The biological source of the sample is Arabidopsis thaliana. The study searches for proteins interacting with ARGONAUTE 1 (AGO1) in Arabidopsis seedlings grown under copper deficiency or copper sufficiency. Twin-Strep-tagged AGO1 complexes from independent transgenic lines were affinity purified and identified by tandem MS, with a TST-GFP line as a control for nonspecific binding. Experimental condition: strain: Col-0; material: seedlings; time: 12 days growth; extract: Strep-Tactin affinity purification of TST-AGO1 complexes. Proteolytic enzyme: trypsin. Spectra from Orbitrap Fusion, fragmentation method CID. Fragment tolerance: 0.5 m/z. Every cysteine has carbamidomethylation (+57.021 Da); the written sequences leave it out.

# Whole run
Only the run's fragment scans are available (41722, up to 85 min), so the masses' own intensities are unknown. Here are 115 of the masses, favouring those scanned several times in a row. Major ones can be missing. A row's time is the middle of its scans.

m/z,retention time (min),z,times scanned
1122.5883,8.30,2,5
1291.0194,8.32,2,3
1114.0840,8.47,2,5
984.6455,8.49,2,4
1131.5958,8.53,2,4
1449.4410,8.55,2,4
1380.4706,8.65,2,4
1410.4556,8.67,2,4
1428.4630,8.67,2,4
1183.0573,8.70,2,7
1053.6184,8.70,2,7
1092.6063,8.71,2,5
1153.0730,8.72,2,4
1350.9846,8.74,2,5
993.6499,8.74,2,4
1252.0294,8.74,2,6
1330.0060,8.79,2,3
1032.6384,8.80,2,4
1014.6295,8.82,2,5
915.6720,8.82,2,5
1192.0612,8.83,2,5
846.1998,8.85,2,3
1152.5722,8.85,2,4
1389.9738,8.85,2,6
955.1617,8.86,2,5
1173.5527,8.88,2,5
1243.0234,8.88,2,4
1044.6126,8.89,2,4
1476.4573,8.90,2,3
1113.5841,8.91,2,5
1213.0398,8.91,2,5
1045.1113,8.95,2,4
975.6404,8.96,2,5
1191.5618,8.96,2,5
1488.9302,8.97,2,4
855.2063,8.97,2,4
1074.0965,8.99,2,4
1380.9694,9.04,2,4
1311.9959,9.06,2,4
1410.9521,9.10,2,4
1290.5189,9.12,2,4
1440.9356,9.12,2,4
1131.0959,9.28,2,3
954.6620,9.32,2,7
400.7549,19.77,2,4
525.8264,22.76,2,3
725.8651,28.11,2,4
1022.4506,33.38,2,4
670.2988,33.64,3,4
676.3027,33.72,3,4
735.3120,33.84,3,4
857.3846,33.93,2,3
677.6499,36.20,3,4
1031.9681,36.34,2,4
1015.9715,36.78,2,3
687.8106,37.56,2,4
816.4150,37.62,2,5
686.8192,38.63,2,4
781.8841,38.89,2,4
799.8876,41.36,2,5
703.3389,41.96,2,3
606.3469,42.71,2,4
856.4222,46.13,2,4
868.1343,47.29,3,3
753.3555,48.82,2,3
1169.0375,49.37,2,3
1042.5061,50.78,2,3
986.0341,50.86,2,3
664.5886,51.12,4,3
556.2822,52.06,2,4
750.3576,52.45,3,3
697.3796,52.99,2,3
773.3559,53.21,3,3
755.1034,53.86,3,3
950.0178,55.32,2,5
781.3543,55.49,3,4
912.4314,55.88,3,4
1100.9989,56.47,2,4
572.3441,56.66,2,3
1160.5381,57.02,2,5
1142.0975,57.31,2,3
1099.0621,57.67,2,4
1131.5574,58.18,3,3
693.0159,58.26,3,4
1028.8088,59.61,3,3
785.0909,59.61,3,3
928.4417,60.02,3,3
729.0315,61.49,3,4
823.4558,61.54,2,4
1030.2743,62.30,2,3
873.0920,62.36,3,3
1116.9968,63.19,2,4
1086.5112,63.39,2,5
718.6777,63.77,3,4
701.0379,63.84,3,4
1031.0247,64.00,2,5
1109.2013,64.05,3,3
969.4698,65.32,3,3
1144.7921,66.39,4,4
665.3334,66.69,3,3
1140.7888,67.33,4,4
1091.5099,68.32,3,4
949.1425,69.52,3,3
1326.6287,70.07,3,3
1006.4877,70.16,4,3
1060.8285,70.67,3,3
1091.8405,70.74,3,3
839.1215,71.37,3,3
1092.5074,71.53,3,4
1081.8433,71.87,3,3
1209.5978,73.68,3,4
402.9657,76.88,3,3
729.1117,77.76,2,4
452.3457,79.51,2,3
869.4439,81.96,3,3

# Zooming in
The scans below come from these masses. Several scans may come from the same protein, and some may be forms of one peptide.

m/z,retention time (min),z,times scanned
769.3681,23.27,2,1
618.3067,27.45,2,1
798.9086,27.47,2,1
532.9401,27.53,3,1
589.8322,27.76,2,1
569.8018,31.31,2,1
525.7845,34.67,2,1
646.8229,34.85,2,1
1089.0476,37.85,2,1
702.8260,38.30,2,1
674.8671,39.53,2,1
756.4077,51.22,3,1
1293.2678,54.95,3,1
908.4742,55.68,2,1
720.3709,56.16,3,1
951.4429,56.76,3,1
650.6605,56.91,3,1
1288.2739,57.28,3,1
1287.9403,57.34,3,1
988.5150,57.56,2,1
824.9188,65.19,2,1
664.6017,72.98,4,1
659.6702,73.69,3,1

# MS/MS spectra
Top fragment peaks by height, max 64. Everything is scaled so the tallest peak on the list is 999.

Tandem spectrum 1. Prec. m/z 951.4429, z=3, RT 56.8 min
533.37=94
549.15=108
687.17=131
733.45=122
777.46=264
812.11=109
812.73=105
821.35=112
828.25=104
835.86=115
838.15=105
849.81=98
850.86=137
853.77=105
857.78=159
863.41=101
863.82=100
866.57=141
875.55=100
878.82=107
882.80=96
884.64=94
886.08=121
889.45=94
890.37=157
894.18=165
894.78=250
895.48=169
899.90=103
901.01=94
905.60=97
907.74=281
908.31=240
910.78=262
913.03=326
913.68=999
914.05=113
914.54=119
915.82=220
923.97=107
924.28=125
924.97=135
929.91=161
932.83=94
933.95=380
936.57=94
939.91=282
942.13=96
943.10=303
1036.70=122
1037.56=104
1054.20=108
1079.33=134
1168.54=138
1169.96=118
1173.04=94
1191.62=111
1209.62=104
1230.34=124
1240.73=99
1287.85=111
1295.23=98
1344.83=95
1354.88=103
Peptide call: YTENGMSEDLAYKNTVECITGTISR (0.90)
Source protein: Ketol-acid reductoisomerase, chloroplastic (At3g58610, Q05758)
Fragment ions: {"y5": 533.37, "y14^2+": 821.35, "y8-H2O": 889.45, "y16^2+": 913.68, "y9": 1036.70, "y19^2+": 1079.33, "y21^2+": 1173.04, "y22^2+": 1230.34}

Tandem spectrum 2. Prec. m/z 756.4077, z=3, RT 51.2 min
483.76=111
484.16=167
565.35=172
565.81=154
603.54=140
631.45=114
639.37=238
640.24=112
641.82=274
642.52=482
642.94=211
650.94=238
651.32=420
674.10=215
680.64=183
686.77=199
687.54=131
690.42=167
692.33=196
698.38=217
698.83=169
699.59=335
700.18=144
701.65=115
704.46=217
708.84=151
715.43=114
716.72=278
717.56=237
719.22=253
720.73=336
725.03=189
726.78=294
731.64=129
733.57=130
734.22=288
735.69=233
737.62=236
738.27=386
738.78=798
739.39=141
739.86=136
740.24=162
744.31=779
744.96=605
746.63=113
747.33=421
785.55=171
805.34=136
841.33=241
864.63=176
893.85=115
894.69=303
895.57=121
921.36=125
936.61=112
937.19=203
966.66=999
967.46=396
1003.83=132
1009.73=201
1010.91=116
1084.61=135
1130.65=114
Peptide call: TIRVDIPVDKYPNYNFVGR as its M+1 isotope (0.45)
Source protein: KH domain-containing protein At4g26480 (At4g26480, Q0WLR1), if the peptide is right
Fragment ions: {"y9^2+": 565.35, "b11^2+": 651.32, "b6 or b18^3+": 698.38, "b12^2+": 699.59, "b8": 894.69, "b8 isotope": 895.57, "y8": 966.66, "y8 isotope": 967.46, "b9": 1009.73, "b9 isotope": 1010.91}

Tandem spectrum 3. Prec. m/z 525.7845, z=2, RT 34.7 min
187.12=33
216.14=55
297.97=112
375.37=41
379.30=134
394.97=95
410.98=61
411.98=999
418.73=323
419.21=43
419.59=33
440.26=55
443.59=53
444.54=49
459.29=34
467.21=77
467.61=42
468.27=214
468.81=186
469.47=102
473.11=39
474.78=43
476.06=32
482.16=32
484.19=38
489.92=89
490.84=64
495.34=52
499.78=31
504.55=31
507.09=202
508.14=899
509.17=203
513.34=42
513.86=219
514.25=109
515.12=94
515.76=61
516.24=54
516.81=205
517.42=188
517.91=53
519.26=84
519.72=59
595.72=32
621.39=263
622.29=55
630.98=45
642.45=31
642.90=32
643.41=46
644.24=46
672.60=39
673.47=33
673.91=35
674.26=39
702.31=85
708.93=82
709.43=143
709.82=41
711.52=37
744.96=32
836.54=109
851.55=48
Peptide call: DVSKLEGFR (0.99)
Source protein: Uncharacterized protein At4g15545 (At4g15545, Q93W28)
Fragment ions: {"a2": 187.12, "y3": 379.30, "y7^2+": 418.73, "y8^2+": 468.27, "y4": 508.14, "y4 isotope": 509.17, "parent-H2O^2+": 516.81, "y5": 621.39, "y5 isotope": 622.29, "b6": 672.60, "b7-H2O": 711.52, "y7": 836.54}

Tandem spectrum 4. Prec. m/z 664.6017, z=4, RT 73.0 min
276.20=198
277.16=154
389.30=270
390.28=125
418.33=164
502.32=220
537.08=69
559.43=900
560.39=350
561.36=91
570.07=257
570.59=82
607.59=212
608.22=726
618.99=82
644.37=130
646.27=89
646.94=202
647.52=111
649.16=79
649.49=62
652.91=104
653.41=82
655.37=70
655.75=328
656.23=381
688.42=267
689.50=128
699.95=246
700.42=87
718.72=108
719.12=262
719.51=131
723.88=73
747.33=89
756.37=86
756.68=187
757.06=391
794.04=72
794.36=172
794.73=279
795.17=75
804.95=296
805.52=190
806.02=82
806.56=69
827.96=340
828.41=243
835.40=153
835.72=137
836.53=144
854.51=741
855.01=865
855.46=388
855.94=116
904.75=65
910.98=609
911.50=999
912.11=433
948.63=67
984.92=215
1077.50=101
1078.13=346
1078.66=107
Peptide call: KAEEIFGGDNRDLYVIFEGLITR (0.99)
Source protein: Uncharacterized protein At4g15545 (At4g15545, Q93W28)
Fragment ions: {"y2": 276.20, "y3": 389.30, "y7^2+": 418.33, "y4": 502.32, "b14^3+": 537.08, "y5": 559.43, "y5 isotope": 560.39, "y17^3+": 646.94, "y6": 688.42, "y6 isotope": 689.50, "b18^3+": 699.95, "b6-H2O": 700.42, "b20^3+": 756.68, "b21^3+": 794.36, "b14^2+": 804.95, "b22^3+": 827.96, "y7": 835.40, "b15^2+": 854.51, "b16^2+": 910.98, "y8": 948.63, "b17^2+": 984.92, "b19^2+": 1077.50}

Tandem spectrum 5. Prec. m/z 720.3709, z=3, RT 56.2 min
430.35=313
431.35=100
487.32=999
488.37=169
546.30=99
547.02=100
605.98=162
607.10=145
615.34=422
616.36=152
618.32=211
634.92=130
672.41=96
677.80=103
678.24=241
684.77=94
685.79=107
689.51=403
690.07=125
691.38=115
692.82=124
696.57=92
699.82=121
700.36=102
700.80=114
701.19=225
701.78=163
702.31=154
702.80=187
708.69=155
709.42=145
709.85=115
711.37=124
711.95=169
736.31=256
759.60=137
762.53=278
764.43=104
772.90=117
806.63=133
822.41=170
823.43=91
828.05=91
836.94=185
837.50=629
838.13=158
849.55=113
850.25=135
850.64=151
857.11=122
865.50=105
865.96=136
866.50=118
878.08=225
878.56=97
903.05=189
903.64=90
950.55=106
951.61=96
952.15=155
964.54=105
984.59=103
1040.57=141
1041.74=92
Peptide call: AKVNYLPYGIDYFQGPTGR (0.99)
Source protein: GDSL esterase/lipase At4g30140 (At4g30140, Q9SZW7)
Fragment ions: {"y4": 430.35, "y4 isotope": 431.35, "y5": 487.32, "y5 isotope": 488.37, "y11^2+": 605.98, "y6": 615.34, "y6 isotope": 616.36, "b6": 689.51, "y7": 762.53, "b17^2+": 964.54, "y9": 1040.57, "y9 isotope": 1041.74}

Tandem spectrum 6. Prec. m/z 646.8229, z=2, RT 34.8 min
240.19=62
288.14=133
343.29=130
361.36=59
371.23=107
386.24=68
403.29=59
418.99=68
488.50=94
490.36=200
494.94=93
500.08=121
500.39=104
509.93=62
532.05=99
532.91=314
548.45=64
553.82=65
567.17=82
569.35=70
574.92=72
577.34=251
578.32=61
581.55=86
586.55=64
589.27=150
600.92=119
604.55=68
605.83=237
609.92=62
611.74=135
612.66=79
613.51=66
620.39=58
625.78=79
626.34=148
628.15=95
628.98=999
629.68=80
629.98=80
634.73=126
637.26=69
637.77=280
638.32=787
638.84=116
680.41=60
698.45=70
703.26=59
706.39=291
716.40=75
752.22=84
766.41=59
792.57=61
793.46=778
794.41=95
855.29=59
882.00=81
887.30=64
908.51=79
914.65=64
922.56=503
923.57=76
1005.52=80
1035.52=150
Peptide call: VSALESESSDLR (0.99)
Source protein: Uncharacterized protein At4g15545 (At4g15545, Q93W28)
Fragment ions: {"b3-H2O": 240.19, "y2": 288.14, "a4": 343.29, "b4": 371.23, "y3-NH3": 386.24, "y3": 403.29, "y4": 490.36, "b5": 500.08, "y10^2+": 553.82, "b6-H2O": 569.35, "y5": 577.34, "y5 isotope": 578.32, "parent-H2O^2+": 637.77, "b7-H2O": 698.45, "y6": 706.39, "b7": 716.40, "y7": 793.46, "y7 isotope": 794.41, "y8": 922.56, "y8 isotope": 923.57, "b10": 1005.52, "y9": 1035.52}

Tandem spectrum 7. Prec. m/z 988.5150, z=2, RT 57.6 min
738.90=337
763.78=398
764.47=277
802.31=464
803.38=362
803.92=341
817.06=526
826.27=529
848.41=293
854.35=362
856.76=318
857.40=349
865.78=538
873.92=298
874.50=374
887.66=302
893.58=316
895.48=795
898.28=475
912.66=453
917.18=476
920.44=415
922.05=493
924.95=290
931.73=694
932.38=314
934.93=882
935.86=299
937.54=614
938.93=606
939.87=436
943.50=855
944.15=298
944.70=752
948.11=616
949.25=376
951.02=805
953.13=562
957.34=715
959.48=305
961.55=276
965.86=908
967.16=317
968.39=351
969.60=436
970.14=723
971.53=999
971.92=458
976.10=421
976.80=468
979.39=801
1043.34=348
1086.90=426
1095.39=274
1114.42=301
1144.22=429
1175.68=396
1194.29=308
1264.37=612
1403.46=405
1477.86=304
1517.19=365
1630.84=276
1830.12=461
Peptide call: VSALESESSDLRELLAEK (0.99)
Source protein: Uncharacterized protein At4g15545 (At4g15545, Q93W28)
Fragment ions: {"y13^2+": 738.90, "y16^2+": 895.48, "y17^2+": 938.93, "y8": 971.53, "parent-H2O^2+": 979.39}

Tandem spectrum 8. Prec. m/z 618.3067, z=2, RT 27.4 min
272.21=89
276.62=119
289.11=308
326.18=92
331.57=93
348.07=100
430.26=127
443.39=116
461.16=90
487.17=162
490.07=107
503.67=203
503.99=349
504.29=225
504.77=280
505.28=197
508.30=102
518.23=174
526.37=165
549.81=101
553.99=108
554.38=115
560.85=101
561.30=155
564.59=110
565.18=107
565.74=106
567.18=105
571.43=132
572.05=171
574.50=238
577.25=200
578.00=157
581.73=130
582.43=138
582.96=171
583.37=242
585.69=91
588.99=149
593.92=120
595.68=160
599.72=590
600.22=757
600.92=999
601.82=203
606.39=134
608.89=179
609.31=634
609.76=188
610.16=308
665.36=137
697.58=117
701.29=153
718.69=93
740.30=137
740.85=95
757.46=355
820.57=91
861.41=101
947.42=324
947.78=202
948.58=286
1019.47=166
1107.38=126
Peptide call: KAEEIFGGDNR (0.99)
Source protein: Uncharacterized protein At4g15545 (At4g15545, Q93W28)
Fragment ions: {"y2": 289.11, "a4": 430.26, "y4": 461.16, "y5": 518.23, "y10^2+ or b5-NH3": 554.38, "b5": 571.43, "parent-H2O^2+": 609.31, "y6": 665.36, "b6-NH3": 701.29, "b7-H2O": 757.46, "b9": 947.42, "y9-NH3": 1019.47, "y10": 1107.38}

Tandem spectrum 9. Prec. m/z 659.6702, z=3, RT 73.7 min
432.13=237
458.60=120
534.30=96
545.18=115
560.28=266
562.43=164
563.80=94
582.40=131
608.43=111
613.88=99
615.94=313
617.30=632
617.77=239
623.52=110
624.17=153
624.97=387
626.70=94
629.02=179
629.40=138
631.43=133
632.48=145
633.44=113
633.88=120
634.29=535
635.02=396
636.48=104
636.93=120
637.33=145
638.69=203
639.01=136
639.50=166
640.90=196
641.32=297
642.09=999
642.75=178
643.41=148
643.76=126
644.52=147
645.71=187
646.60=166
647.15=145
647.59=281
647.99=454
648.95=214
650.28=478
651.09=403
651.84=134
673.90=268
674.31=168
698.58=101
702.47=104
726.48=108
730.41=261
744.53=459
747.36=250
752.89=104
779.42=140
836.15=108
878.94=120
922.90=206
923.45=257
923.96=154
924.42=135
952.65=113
Peptide call: GLFSLILGDENAIDDTQR (0.90)
Source protein: ER membrane protein complex subunit 3 (At4g12590, Q9SU27)
Fragment ions: {"b12^2+": 615.94, "y11^2+": 617.30, "b6": 631.43, "y5": 634.29, "y12^2+": 673.90, "b7-H2O": 726.48, "b7": 744.53, "y6": 747.36}

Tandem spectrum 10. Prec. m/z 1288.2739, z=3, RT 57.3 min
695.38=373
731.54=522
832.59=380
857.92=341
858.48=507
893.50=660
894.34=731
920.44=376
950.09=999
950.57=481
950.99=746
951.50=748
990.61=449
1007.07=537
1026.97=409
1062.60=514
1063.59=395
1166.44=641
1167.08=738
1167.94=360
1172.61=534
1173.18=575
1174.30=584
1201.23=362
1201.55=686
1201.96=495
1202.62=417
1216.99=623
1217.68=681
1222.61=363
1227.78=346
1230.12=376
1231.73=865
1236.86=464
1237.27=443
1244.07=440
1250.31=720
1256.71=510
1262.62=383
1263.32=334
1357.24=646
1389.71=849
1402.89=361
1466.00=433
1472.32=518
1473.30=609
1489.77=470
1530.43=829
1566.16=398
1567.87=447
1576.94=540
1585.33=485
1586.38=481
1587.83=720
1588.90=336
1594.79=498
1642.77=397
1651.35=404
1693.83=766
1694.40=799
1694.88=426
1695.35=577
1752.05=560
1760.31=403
Peptide call: TLMMSLQDDDQNAGTTQIIAKPTPNDDDTPFQPSR as its M+1 isotope (0.75); else TLMMSLQDDDQNAGTTQIIAKPTPN(deam)DDDTPFQPSR (0.05)
Source protein: Uncharacterized protein At4g15545 (At4g15545, Q93W28)
Fragment ions (first sequence): {"y6": 731.54, "y7": 832.59, "b8": 920.44, "y17^2+": 950.09, "y9": 1062.60, "y9 isotope": 1063.59, "y13": 1489.77, "b29^2+": 1566.16}

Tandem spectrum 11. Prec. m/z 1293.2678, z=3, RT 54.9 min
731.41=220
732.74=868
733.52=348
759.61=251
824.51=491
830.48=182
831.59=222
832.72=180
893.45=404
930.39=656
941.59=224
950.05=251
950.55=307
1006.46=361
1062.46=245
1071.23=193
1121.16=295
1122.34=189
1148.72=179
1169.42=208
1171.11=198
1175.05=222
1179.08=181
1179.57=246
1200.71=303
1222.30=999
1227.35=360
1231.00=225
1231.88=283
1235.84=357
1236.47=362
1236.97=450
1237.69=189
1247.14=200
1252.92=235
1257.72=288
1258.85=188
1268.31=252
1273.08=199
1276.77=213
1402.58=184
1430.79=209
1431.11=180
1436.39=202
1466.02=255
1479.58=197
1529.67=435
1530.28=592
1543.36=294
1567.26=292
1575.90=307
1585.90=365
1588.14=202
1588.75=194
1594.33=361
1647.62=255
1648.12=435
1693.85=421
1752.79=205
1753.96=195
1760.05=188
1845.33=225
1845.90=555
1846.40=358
Peptide call: TLMM(ox)SLQDDDQNAGTTQIIAKPTPNDDDTPFQPSR (0.50); else TLM(ox)MSLQDDDQNAGTTQIIAKPTPNDDDTPFQPSR (0.40)
Source protein: Uncharacterized protein At4g15545 (At4g15545, Q93W28)
Fragment ions (first sequence): {"y6": 731.41, "y23^3+": 824.51, "y16^2+": 893.45, "y17^2+": 950.05, "y18^2+": 1006.46, "y9": 1062.46, "y20^2+": 1121.16, "y33^3+": 1222.30, "y23^2+": 1235.84, "b27^2+": 1466.02, "b13": 1479.58, "y28^2+": 1529.67}

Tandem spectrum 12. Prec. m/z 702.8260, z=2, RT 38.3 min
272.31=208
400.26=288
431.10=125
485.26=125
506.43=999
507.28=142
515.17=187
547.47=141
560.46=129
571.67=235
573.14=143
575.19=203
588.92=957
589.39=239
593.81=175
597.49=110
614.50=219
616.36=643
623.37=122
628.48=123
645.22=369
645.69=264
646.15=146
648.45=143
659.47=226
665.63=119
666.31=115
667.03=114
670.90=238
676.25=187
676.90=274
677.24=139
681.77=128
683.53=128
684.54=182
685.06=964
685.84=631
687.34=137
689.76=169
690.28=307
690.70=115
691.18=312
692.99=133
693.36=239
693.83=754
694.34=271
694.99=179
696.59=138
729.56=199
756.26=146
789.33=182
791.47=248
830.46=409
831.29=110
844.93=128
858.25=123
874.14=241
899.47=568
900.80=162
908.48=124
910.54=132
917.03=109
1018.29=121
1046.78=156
Peptide call: WGDSETLTDQPR (0.99)
Source protein: Nuclear poly(A) polymerase 1 (PAPS1, Q9LMT2)
Fragment ions: {"y2": 272.31, "y3": 400.26, "b5": 575.19, "y5": 616.36, "b6": 676.25, "parent-H2O^2+": 693.83, "y6": 729.56, "b7": 789.33, "y7": 830.46, "y7 isotope": 831.29}

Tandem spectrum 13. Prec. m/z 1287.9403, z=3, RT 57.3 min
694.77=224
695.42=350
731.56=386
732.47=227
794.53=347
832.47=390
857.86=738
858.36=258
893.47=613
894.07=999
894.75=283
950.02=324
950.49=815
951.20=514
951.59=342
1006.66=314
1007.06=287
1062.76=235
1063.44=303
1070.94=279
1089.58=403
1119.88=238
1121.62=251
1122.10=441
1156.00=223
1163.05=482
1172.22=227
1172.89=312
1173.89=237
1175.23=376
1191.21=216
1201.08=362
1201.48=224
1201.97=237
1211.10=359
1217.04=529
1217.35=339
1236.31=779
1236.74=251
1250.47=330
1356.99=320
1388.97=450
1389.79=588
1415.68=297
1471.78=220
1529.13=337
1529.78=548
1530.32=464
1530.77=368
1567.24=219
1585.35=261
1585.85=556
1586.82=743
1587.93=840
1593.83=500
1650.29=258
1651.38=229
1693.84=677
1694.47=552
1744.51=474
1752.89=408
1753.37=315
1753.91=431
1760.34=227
Peptide call: TLMMSLQDDDQNAGTTQIIAKPTPNDDDTPFQPSR (0.90)
Source protein: Uncharacterized protein At4g15545 (At4g15545, Q93W28)
Fragment ions: {"y6": 731.56, "y6 isotope": 732.47, "y7": 832.47, "y15^2+": 858.36, "y17^2+": 950.02, "y18^2+": 1006.66, "y9 or y29^3+": 1062.76, "y19^2+": 1070.94, "y22-H2O^2+": 1191.21, "y33^3+": 1217.04, "y25^2+": 1356.99, "y12": 1388.97, "y27^2+ or y13-H2O": 1471.78, "y28^2+": 1529.13, "y14": 1586.82, "y14 isotope": 1587.93}

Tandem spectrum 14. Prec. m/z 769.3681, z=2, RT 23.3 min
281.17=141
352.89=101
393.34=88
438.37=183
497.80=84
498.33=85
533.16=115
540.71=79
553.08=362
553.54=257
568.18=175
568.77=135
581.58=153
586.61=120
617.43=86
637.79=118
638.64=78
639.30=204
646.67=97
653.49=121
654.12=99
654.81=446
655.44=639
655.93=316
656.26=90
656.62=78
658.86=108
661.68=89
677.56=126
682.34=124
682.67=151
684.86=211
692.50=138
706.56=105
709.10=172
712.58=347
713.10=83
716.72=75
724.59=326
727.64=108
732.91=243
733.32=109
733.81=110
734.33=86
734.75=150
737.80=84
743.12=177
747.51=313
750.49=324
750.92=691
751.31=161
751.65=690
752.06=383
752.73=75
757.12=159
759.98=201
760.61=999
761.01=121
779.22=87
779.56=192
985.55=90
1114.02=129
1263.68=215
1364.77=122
Peptide call: QVNQDSSPEPPPSR (0.90)
Source protein: Ypt/Rab-GAP domain of gyp1p superfamily protein (At3g55020, F4JF82)
Fragment ions: {"y4-H2O": 438.37, "y5": 553.54, "b5-NH3": 568.18, "b6-NH3": 655.44, "y6": 682.67, "parent-H2O^2+": 760.61, "y7": 779.56, "b9": 985.55}

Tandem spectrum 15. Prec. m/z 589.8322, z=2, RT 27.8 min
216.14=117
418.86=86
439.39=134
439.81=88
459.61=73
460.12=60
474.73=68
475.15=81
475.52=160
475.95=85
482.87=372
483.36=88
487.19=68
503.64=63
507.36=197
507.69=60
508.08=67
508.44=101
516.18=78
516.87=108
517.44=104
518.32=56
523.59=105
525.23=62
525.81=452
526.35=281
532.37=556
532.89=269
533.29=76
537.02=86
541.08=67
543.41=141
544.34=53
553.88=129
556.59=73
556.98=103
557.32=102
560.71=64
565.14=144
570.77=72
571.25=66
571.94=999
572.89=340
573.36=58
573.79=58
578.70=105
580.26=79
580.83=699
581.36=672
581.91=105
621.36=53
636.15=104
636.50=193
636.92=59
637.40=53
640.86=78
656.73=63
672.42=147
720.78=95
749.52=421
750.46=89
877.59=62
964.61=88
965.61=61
Relative to scan 3, the neutral mass is about 128.10 Da heavier. Recurring here: scan 3's b6. Shifted by that mass, divided by the ion's charge: scan 3's y3 to 507.36 (y4 here), y4 to 636.50 (y5 here), y5 to 749.52 (y6 here), y7 to 964.61 (y8 here), y7^2+ to 482.87 (y8^2+ here).
Peptide call: DVSKLEGFRK (0.99)
Source protein: Uncharacterized protein At4g15545 (At4g15545, Q93W28)
Fragment ions: {"y8^2+": 482.87, "y4": 507.36, "b9^2+": 516.87, "b5-NH3": 526.35, "y9^2+": 532.37, "b5": 543.41, "b5 isotope": 544.34, "parent-H2O^2+": 580.83, "y5": 636.50, "b6": 672.42, "y6": 749.52, "y6 isotope": 750.46, "y7": 877.59, "y8": 964.61, "y8 isotope": 965.61}

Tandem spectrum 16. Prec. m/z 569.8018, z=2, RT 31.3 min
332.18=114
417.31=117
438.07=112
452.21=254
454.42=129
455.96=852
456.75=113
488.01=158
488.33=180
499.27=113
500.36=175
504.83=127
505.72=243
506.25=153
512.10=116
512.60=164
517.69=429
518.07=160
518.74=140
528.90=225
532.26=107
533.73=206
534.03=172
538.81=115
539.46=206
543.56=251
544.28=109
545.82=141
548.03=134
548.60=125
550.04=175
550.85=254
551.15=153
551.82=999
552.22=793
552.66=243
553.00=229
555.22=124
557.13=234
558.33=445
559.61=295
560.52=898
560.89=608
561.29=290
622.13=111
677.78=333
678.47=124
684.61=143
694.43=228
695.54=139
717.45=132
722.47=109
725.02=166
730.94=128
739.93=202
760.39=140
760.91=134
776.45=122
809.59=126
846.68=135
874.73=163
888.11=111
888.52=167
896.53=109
Peptide call: MAEILEAHPK (0.90)
Source protein: Cystathionine gamma-synthase 1, chloroplastic (CGS1, P55217)
Fragment ions: {"b3": 332.18, "a4": 417.31, "y4": 452.21, "b5": 558.33, "parent-H2O^2+": 560.52, "y6": 694.43}

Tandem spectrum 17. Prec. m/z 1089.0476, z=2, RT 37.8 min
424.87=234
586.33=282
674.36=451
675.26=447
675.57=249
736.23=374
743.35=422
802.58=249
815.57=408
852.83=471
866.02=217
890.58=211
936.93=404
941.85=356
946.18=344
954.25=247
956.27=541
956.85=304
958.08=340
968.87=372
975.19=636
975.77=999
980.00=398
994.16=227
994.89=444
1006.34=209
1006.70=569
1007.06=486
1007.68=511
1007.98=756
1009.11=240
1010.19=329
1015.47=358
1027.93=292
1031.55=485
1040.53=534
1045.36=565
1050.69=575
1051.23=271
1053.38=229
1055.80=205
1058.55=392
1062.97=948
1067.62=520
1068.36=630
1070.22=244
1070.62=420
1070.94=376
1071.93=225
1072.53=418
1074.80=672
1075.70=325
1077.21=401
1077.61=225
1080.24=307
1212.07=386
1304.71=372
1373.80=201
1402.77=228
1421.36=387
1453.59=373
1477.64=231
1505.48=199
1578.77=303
Peptide call: AVIESVTGSSATSNAQAGGNSIR (0.90)
Source protein: mRNA export factor GLE1 (GLE1, Q0WPZ7)
Fragment ions: {"y6-NH3": 586.33, "y7": 674.36, "y8": 802.58, "y22^2+": 1053.38, "y11": 1074.80, "y11 isotope": 1075.70, "parent-H2O^2+": 1080.24, "b14": 1304.71, "y15-H2O": 1402.77, "y16": 1477.64, "y17": 1578.77}

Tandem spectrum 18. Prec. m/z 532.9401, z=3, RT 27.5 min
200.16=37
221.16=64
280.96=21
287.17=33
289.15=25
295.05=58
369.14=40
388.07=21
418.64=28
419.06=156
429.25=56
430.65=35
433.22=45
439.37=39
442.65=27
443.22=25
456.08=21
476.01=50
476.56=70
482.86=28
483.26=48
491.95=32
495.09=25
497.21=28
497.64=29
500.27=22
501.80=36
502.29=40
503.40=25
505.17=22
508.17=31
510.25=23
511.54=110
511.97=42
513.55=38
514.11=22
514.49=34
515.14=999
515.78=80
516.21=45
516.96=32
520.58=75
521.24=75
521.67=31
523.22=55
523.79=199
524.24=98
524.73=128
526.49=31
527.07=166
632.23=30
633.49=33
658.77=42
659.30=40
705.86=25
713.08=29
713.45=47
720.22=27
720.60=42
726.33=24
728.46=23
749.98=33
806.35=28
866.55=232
Peptide call: VYKESQAASGFPNAK (0.95)
Source protein: RNI-like superfamily protein (EMB2004, Q93ZV8)
Fragment ions: {"b10^2+": 511.54, "b4": 520.58, "parent-H2O^3+": 527.07, "y7": 720.60}

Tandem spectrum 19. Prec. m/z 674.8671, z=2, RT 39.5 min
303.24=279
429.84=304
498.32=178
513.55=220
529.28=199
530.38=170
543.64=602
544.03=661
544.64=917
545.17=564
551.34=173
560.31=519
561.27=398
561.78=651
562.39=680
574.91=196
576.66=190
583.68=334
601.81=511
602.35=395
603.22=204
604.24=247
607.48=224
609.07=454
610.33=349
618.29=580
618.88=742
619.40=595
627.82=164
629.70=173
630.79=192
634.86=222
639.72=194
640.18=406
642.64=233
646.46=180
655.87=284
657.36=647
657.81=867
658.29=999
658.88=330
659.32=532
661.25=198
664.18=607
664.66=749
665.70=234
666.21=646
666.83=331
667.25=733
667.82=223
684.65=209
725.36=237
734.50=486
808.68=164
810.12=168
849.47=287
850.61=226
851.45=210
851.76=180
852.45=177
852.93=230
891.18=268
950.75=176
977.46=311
Peptide call: ENETAFLIKQR (0.35)
Source protein: hypothetical protein (AT9943_LOCUS15155, A0A7G2F1A4), if the peptide is right
Fragment ions: {"y2": 303.24, "y10^2+": 610.33, "y5": 657.36, "parent-H2O^2+": 666.21}

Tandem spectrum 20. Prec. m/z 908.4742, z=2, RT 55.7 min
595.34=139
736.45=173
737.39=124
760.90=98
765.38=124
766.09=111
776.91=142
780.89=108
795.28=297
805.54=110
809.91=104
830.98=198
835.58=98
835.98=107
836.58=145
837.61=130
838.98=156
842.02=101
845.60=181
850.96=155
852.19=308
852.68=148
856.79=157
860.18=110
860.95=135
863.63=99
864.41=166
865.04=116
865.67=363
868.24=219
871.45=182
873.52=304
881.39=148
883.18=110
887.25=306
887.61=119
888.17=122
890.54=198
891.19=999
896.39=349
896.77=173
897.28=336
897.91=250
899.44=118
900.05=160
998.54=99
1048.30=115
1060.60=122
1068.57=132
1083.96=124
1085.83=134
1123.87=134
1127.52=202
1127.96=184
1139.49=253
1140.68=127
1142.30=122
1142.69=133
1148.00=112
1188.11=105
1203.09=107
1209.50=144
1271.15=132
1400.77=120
Peptide call: SRLSYEQFGAFLGNVK (0.90)
Source protein: Uncharacterized protein At4g15545 (At4g15545, Q93W28)
Fragment ions: {"b6": 736.45, "y8": 805.54, "b7": 864.41, "y15^2+": 865.04, "parent-H2O^2+": 899.44, "b9": 1068.57, "b10": 1139.49, "b10 isotope": 1140.68, "y11": 1209.50}

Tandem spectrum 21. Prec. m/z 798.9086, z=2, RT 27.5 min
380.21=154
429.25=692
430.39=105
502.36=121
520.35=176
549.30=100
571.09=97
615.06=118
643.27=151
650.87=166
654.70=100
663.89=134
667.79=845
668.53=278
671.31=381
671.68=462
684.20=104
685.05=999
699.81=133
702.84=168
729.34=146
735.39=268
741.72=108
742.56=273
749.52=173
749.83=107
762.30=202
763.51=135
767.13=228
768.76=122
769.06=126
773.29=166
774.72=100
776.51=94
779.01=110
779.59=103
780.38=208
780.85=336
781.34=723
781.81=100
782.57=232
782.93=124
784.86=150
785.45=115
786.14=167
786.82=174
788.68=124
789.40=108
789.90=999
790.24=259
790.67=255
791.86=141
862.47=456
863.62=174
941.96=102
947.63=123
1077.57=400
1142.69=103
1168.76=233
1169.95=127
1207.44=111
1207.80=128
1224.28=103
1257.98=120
Peptide call: VYKESQAASGFPNAK (0.90)
Source protein: RNI-like superfamily protein (EMB2004, Q93ZV8)
Fragment ions: {"y4": 429.25, "y4 isotope": 430.39, "b4": 520.35, "y13^2+": 667.79, "b6": 735.39, "y14^2+": 749.52, "b7-NH3": 789.40, "parent-H2O^2+": 789.90, "y9": 862.47, "y9 isotope": 863.62, "y11": 1077.57}

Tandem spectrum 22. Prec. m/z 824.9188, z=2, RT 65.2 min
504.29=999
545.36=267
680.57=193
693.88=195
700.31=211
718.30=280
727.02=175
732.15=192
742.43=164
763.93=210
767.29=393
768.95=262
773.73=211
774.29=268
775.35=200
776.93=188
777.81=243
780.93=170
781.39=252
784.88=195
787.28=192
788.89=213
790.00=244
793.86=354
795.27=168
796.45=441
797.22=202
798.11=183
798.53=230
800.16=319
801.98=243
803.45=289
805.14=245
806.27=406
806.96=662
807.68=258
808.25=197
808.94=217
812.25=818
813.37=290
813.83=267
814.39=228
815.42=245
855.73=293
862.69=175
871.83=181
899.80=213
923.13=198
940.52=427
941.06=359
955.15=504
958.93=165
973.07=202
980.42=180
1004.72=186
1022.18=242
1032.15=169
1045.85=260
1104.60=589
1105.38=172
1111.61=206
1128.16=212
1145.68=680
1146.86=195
Peptide call: NVFAIGDITDVPEMK (0.60)
Source protein: hypothetical protein (AT9943_LOCUS12701, A0A7G2EQ42), if the peptide is right
Fragment ions: {"y4": 504.29, "b5": 545.36, "y6": 718.30, "y10": 1104.60, "b11": 1145.68, "b11 isotope": 1146.86}

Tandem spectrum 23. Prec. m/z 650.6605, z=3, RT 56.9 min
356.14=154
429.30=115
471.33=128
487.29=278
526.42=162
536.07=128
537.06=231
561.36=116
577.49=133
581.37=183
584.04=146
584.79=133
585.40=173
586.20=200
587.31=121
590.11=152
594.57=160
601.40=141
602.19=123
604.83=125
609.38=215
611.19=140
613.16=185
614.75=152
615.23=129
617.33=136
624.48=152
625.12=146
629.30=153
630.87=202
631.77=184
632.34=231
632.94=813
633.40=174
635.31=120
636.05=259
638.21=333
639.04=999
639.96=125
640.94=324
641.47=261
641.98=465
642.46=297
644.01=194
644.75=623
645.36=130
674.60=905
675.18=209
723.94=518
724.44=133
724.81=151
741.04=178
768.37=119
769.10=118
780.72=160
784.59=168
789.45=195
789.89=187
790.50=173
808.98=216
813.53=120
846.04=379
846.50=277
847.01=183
Peptide call: MKMLDEVFVYM(ox)GVMLK (0.55); else MKMLDEVFVYMGVM(ox)LK (0.30)
Source protein: Pentatricopeptide repeat-containing protein At2g01740 (At2g01740, Q9ZUA2), if the peptide is right
Fragment ions (first sequence): {"parent-H2O^3+": 644.75, "y12^2+": 723.94, "y13^2+ or b13^2+": 780.72, "y14^2+ or b14^2+": 846.04}

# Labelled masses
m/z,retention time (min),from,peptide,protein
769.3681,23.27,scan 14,QVNQDSSPEPPPSR,Ypt/Rab-GAP domain of gyp1p superfamily protein (F4JF82)
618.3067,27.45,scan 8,KAEEIFGGDNR,At4g15545
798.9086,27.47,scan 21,VYKESQAASGFPNAK,RNI-like superfamily protein (Q93ZV8)
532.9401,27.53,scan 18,VYKESQAASGFPNAK,RNI-like superfamily protein (Q93ZV8)
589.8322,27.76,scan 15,DVSKLEGFRK,At4g15545
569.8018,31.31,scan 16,MAEILEAHPK,CGS1
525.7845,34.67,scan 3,DVSKLEGFR,At4g15545
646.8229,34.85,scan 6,VSALESESSDLR,At4g15545
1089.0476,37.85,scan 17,AVIESVTGSSATSNAQAGGNSIR,GLE1
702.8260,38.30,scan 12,WGDSETLTDQPR,PAPS1
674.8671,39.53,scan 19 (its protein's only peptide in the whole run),ENETAFLIKQR (only a guess),"hypothetical protein (A0A7G2F1A4), if the peptide is right (rests on one peptide)"
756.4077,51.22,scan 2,TIRVDIPVDKYPNYNFVGR as its M+1 isotope (only a guess),"At4g26480, if the peptide is right"
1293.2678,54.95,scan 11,TLMM(ox)SLQDDDQNAGTTQIIAKPTPNDDDTPFQPSR (site uncertain),At4g15545
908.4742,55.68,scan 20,SRLSYEQFGAFLGNVK,At4g15545
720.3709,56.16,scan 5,AKVNYLPYGIDYFQGPTGR,At4g30140
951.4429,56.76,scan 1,YTENGMSEDLAYKNTVECITGTISR,At3g58610
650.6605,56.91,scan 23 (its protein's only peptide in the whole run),MKMLDEVFVYM(ox)GVMLK (uncertain),"At2g01740, if the peptide is right (rests on one peptide)"
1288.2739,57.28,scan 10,TLMMSLQDDDQNAGTTQIIAKPTPNDDDTPFQPSR as its M+1 isotope (uncertain),At4g15545
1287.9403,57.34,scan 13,TLMMSLQDDDQNAGTTQIIAKPTPNDDDTPFQPSR,At4g15545
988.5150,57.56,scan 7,VSALESESSDLRELLAEK,At4g15545
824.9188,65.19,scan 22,NVFAIGDITDVPEMK (uncertain),"hypothetical protein (A0A7G2EQ42), if the peptide is right"
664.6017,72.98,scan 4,KAEEIFGGDNRDLYVIFEGLITR,At4g15545
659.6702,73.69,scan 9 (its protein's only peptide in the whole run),GLFSLILGDENAIDDTQR,ER membrane protein complex subunit 3 (Q9SU27) (rests on one peptide)

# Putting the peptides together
- Scans 3, 4, 6, 7, 8, 10, 11, 13, 15 and 20: 8 peptides of Uncharacterized protein At4g15545 (At4g15545, Q93W28). These scans cover residues 55-72, 124-168, 282-297 and 312-334 of its 337 residues.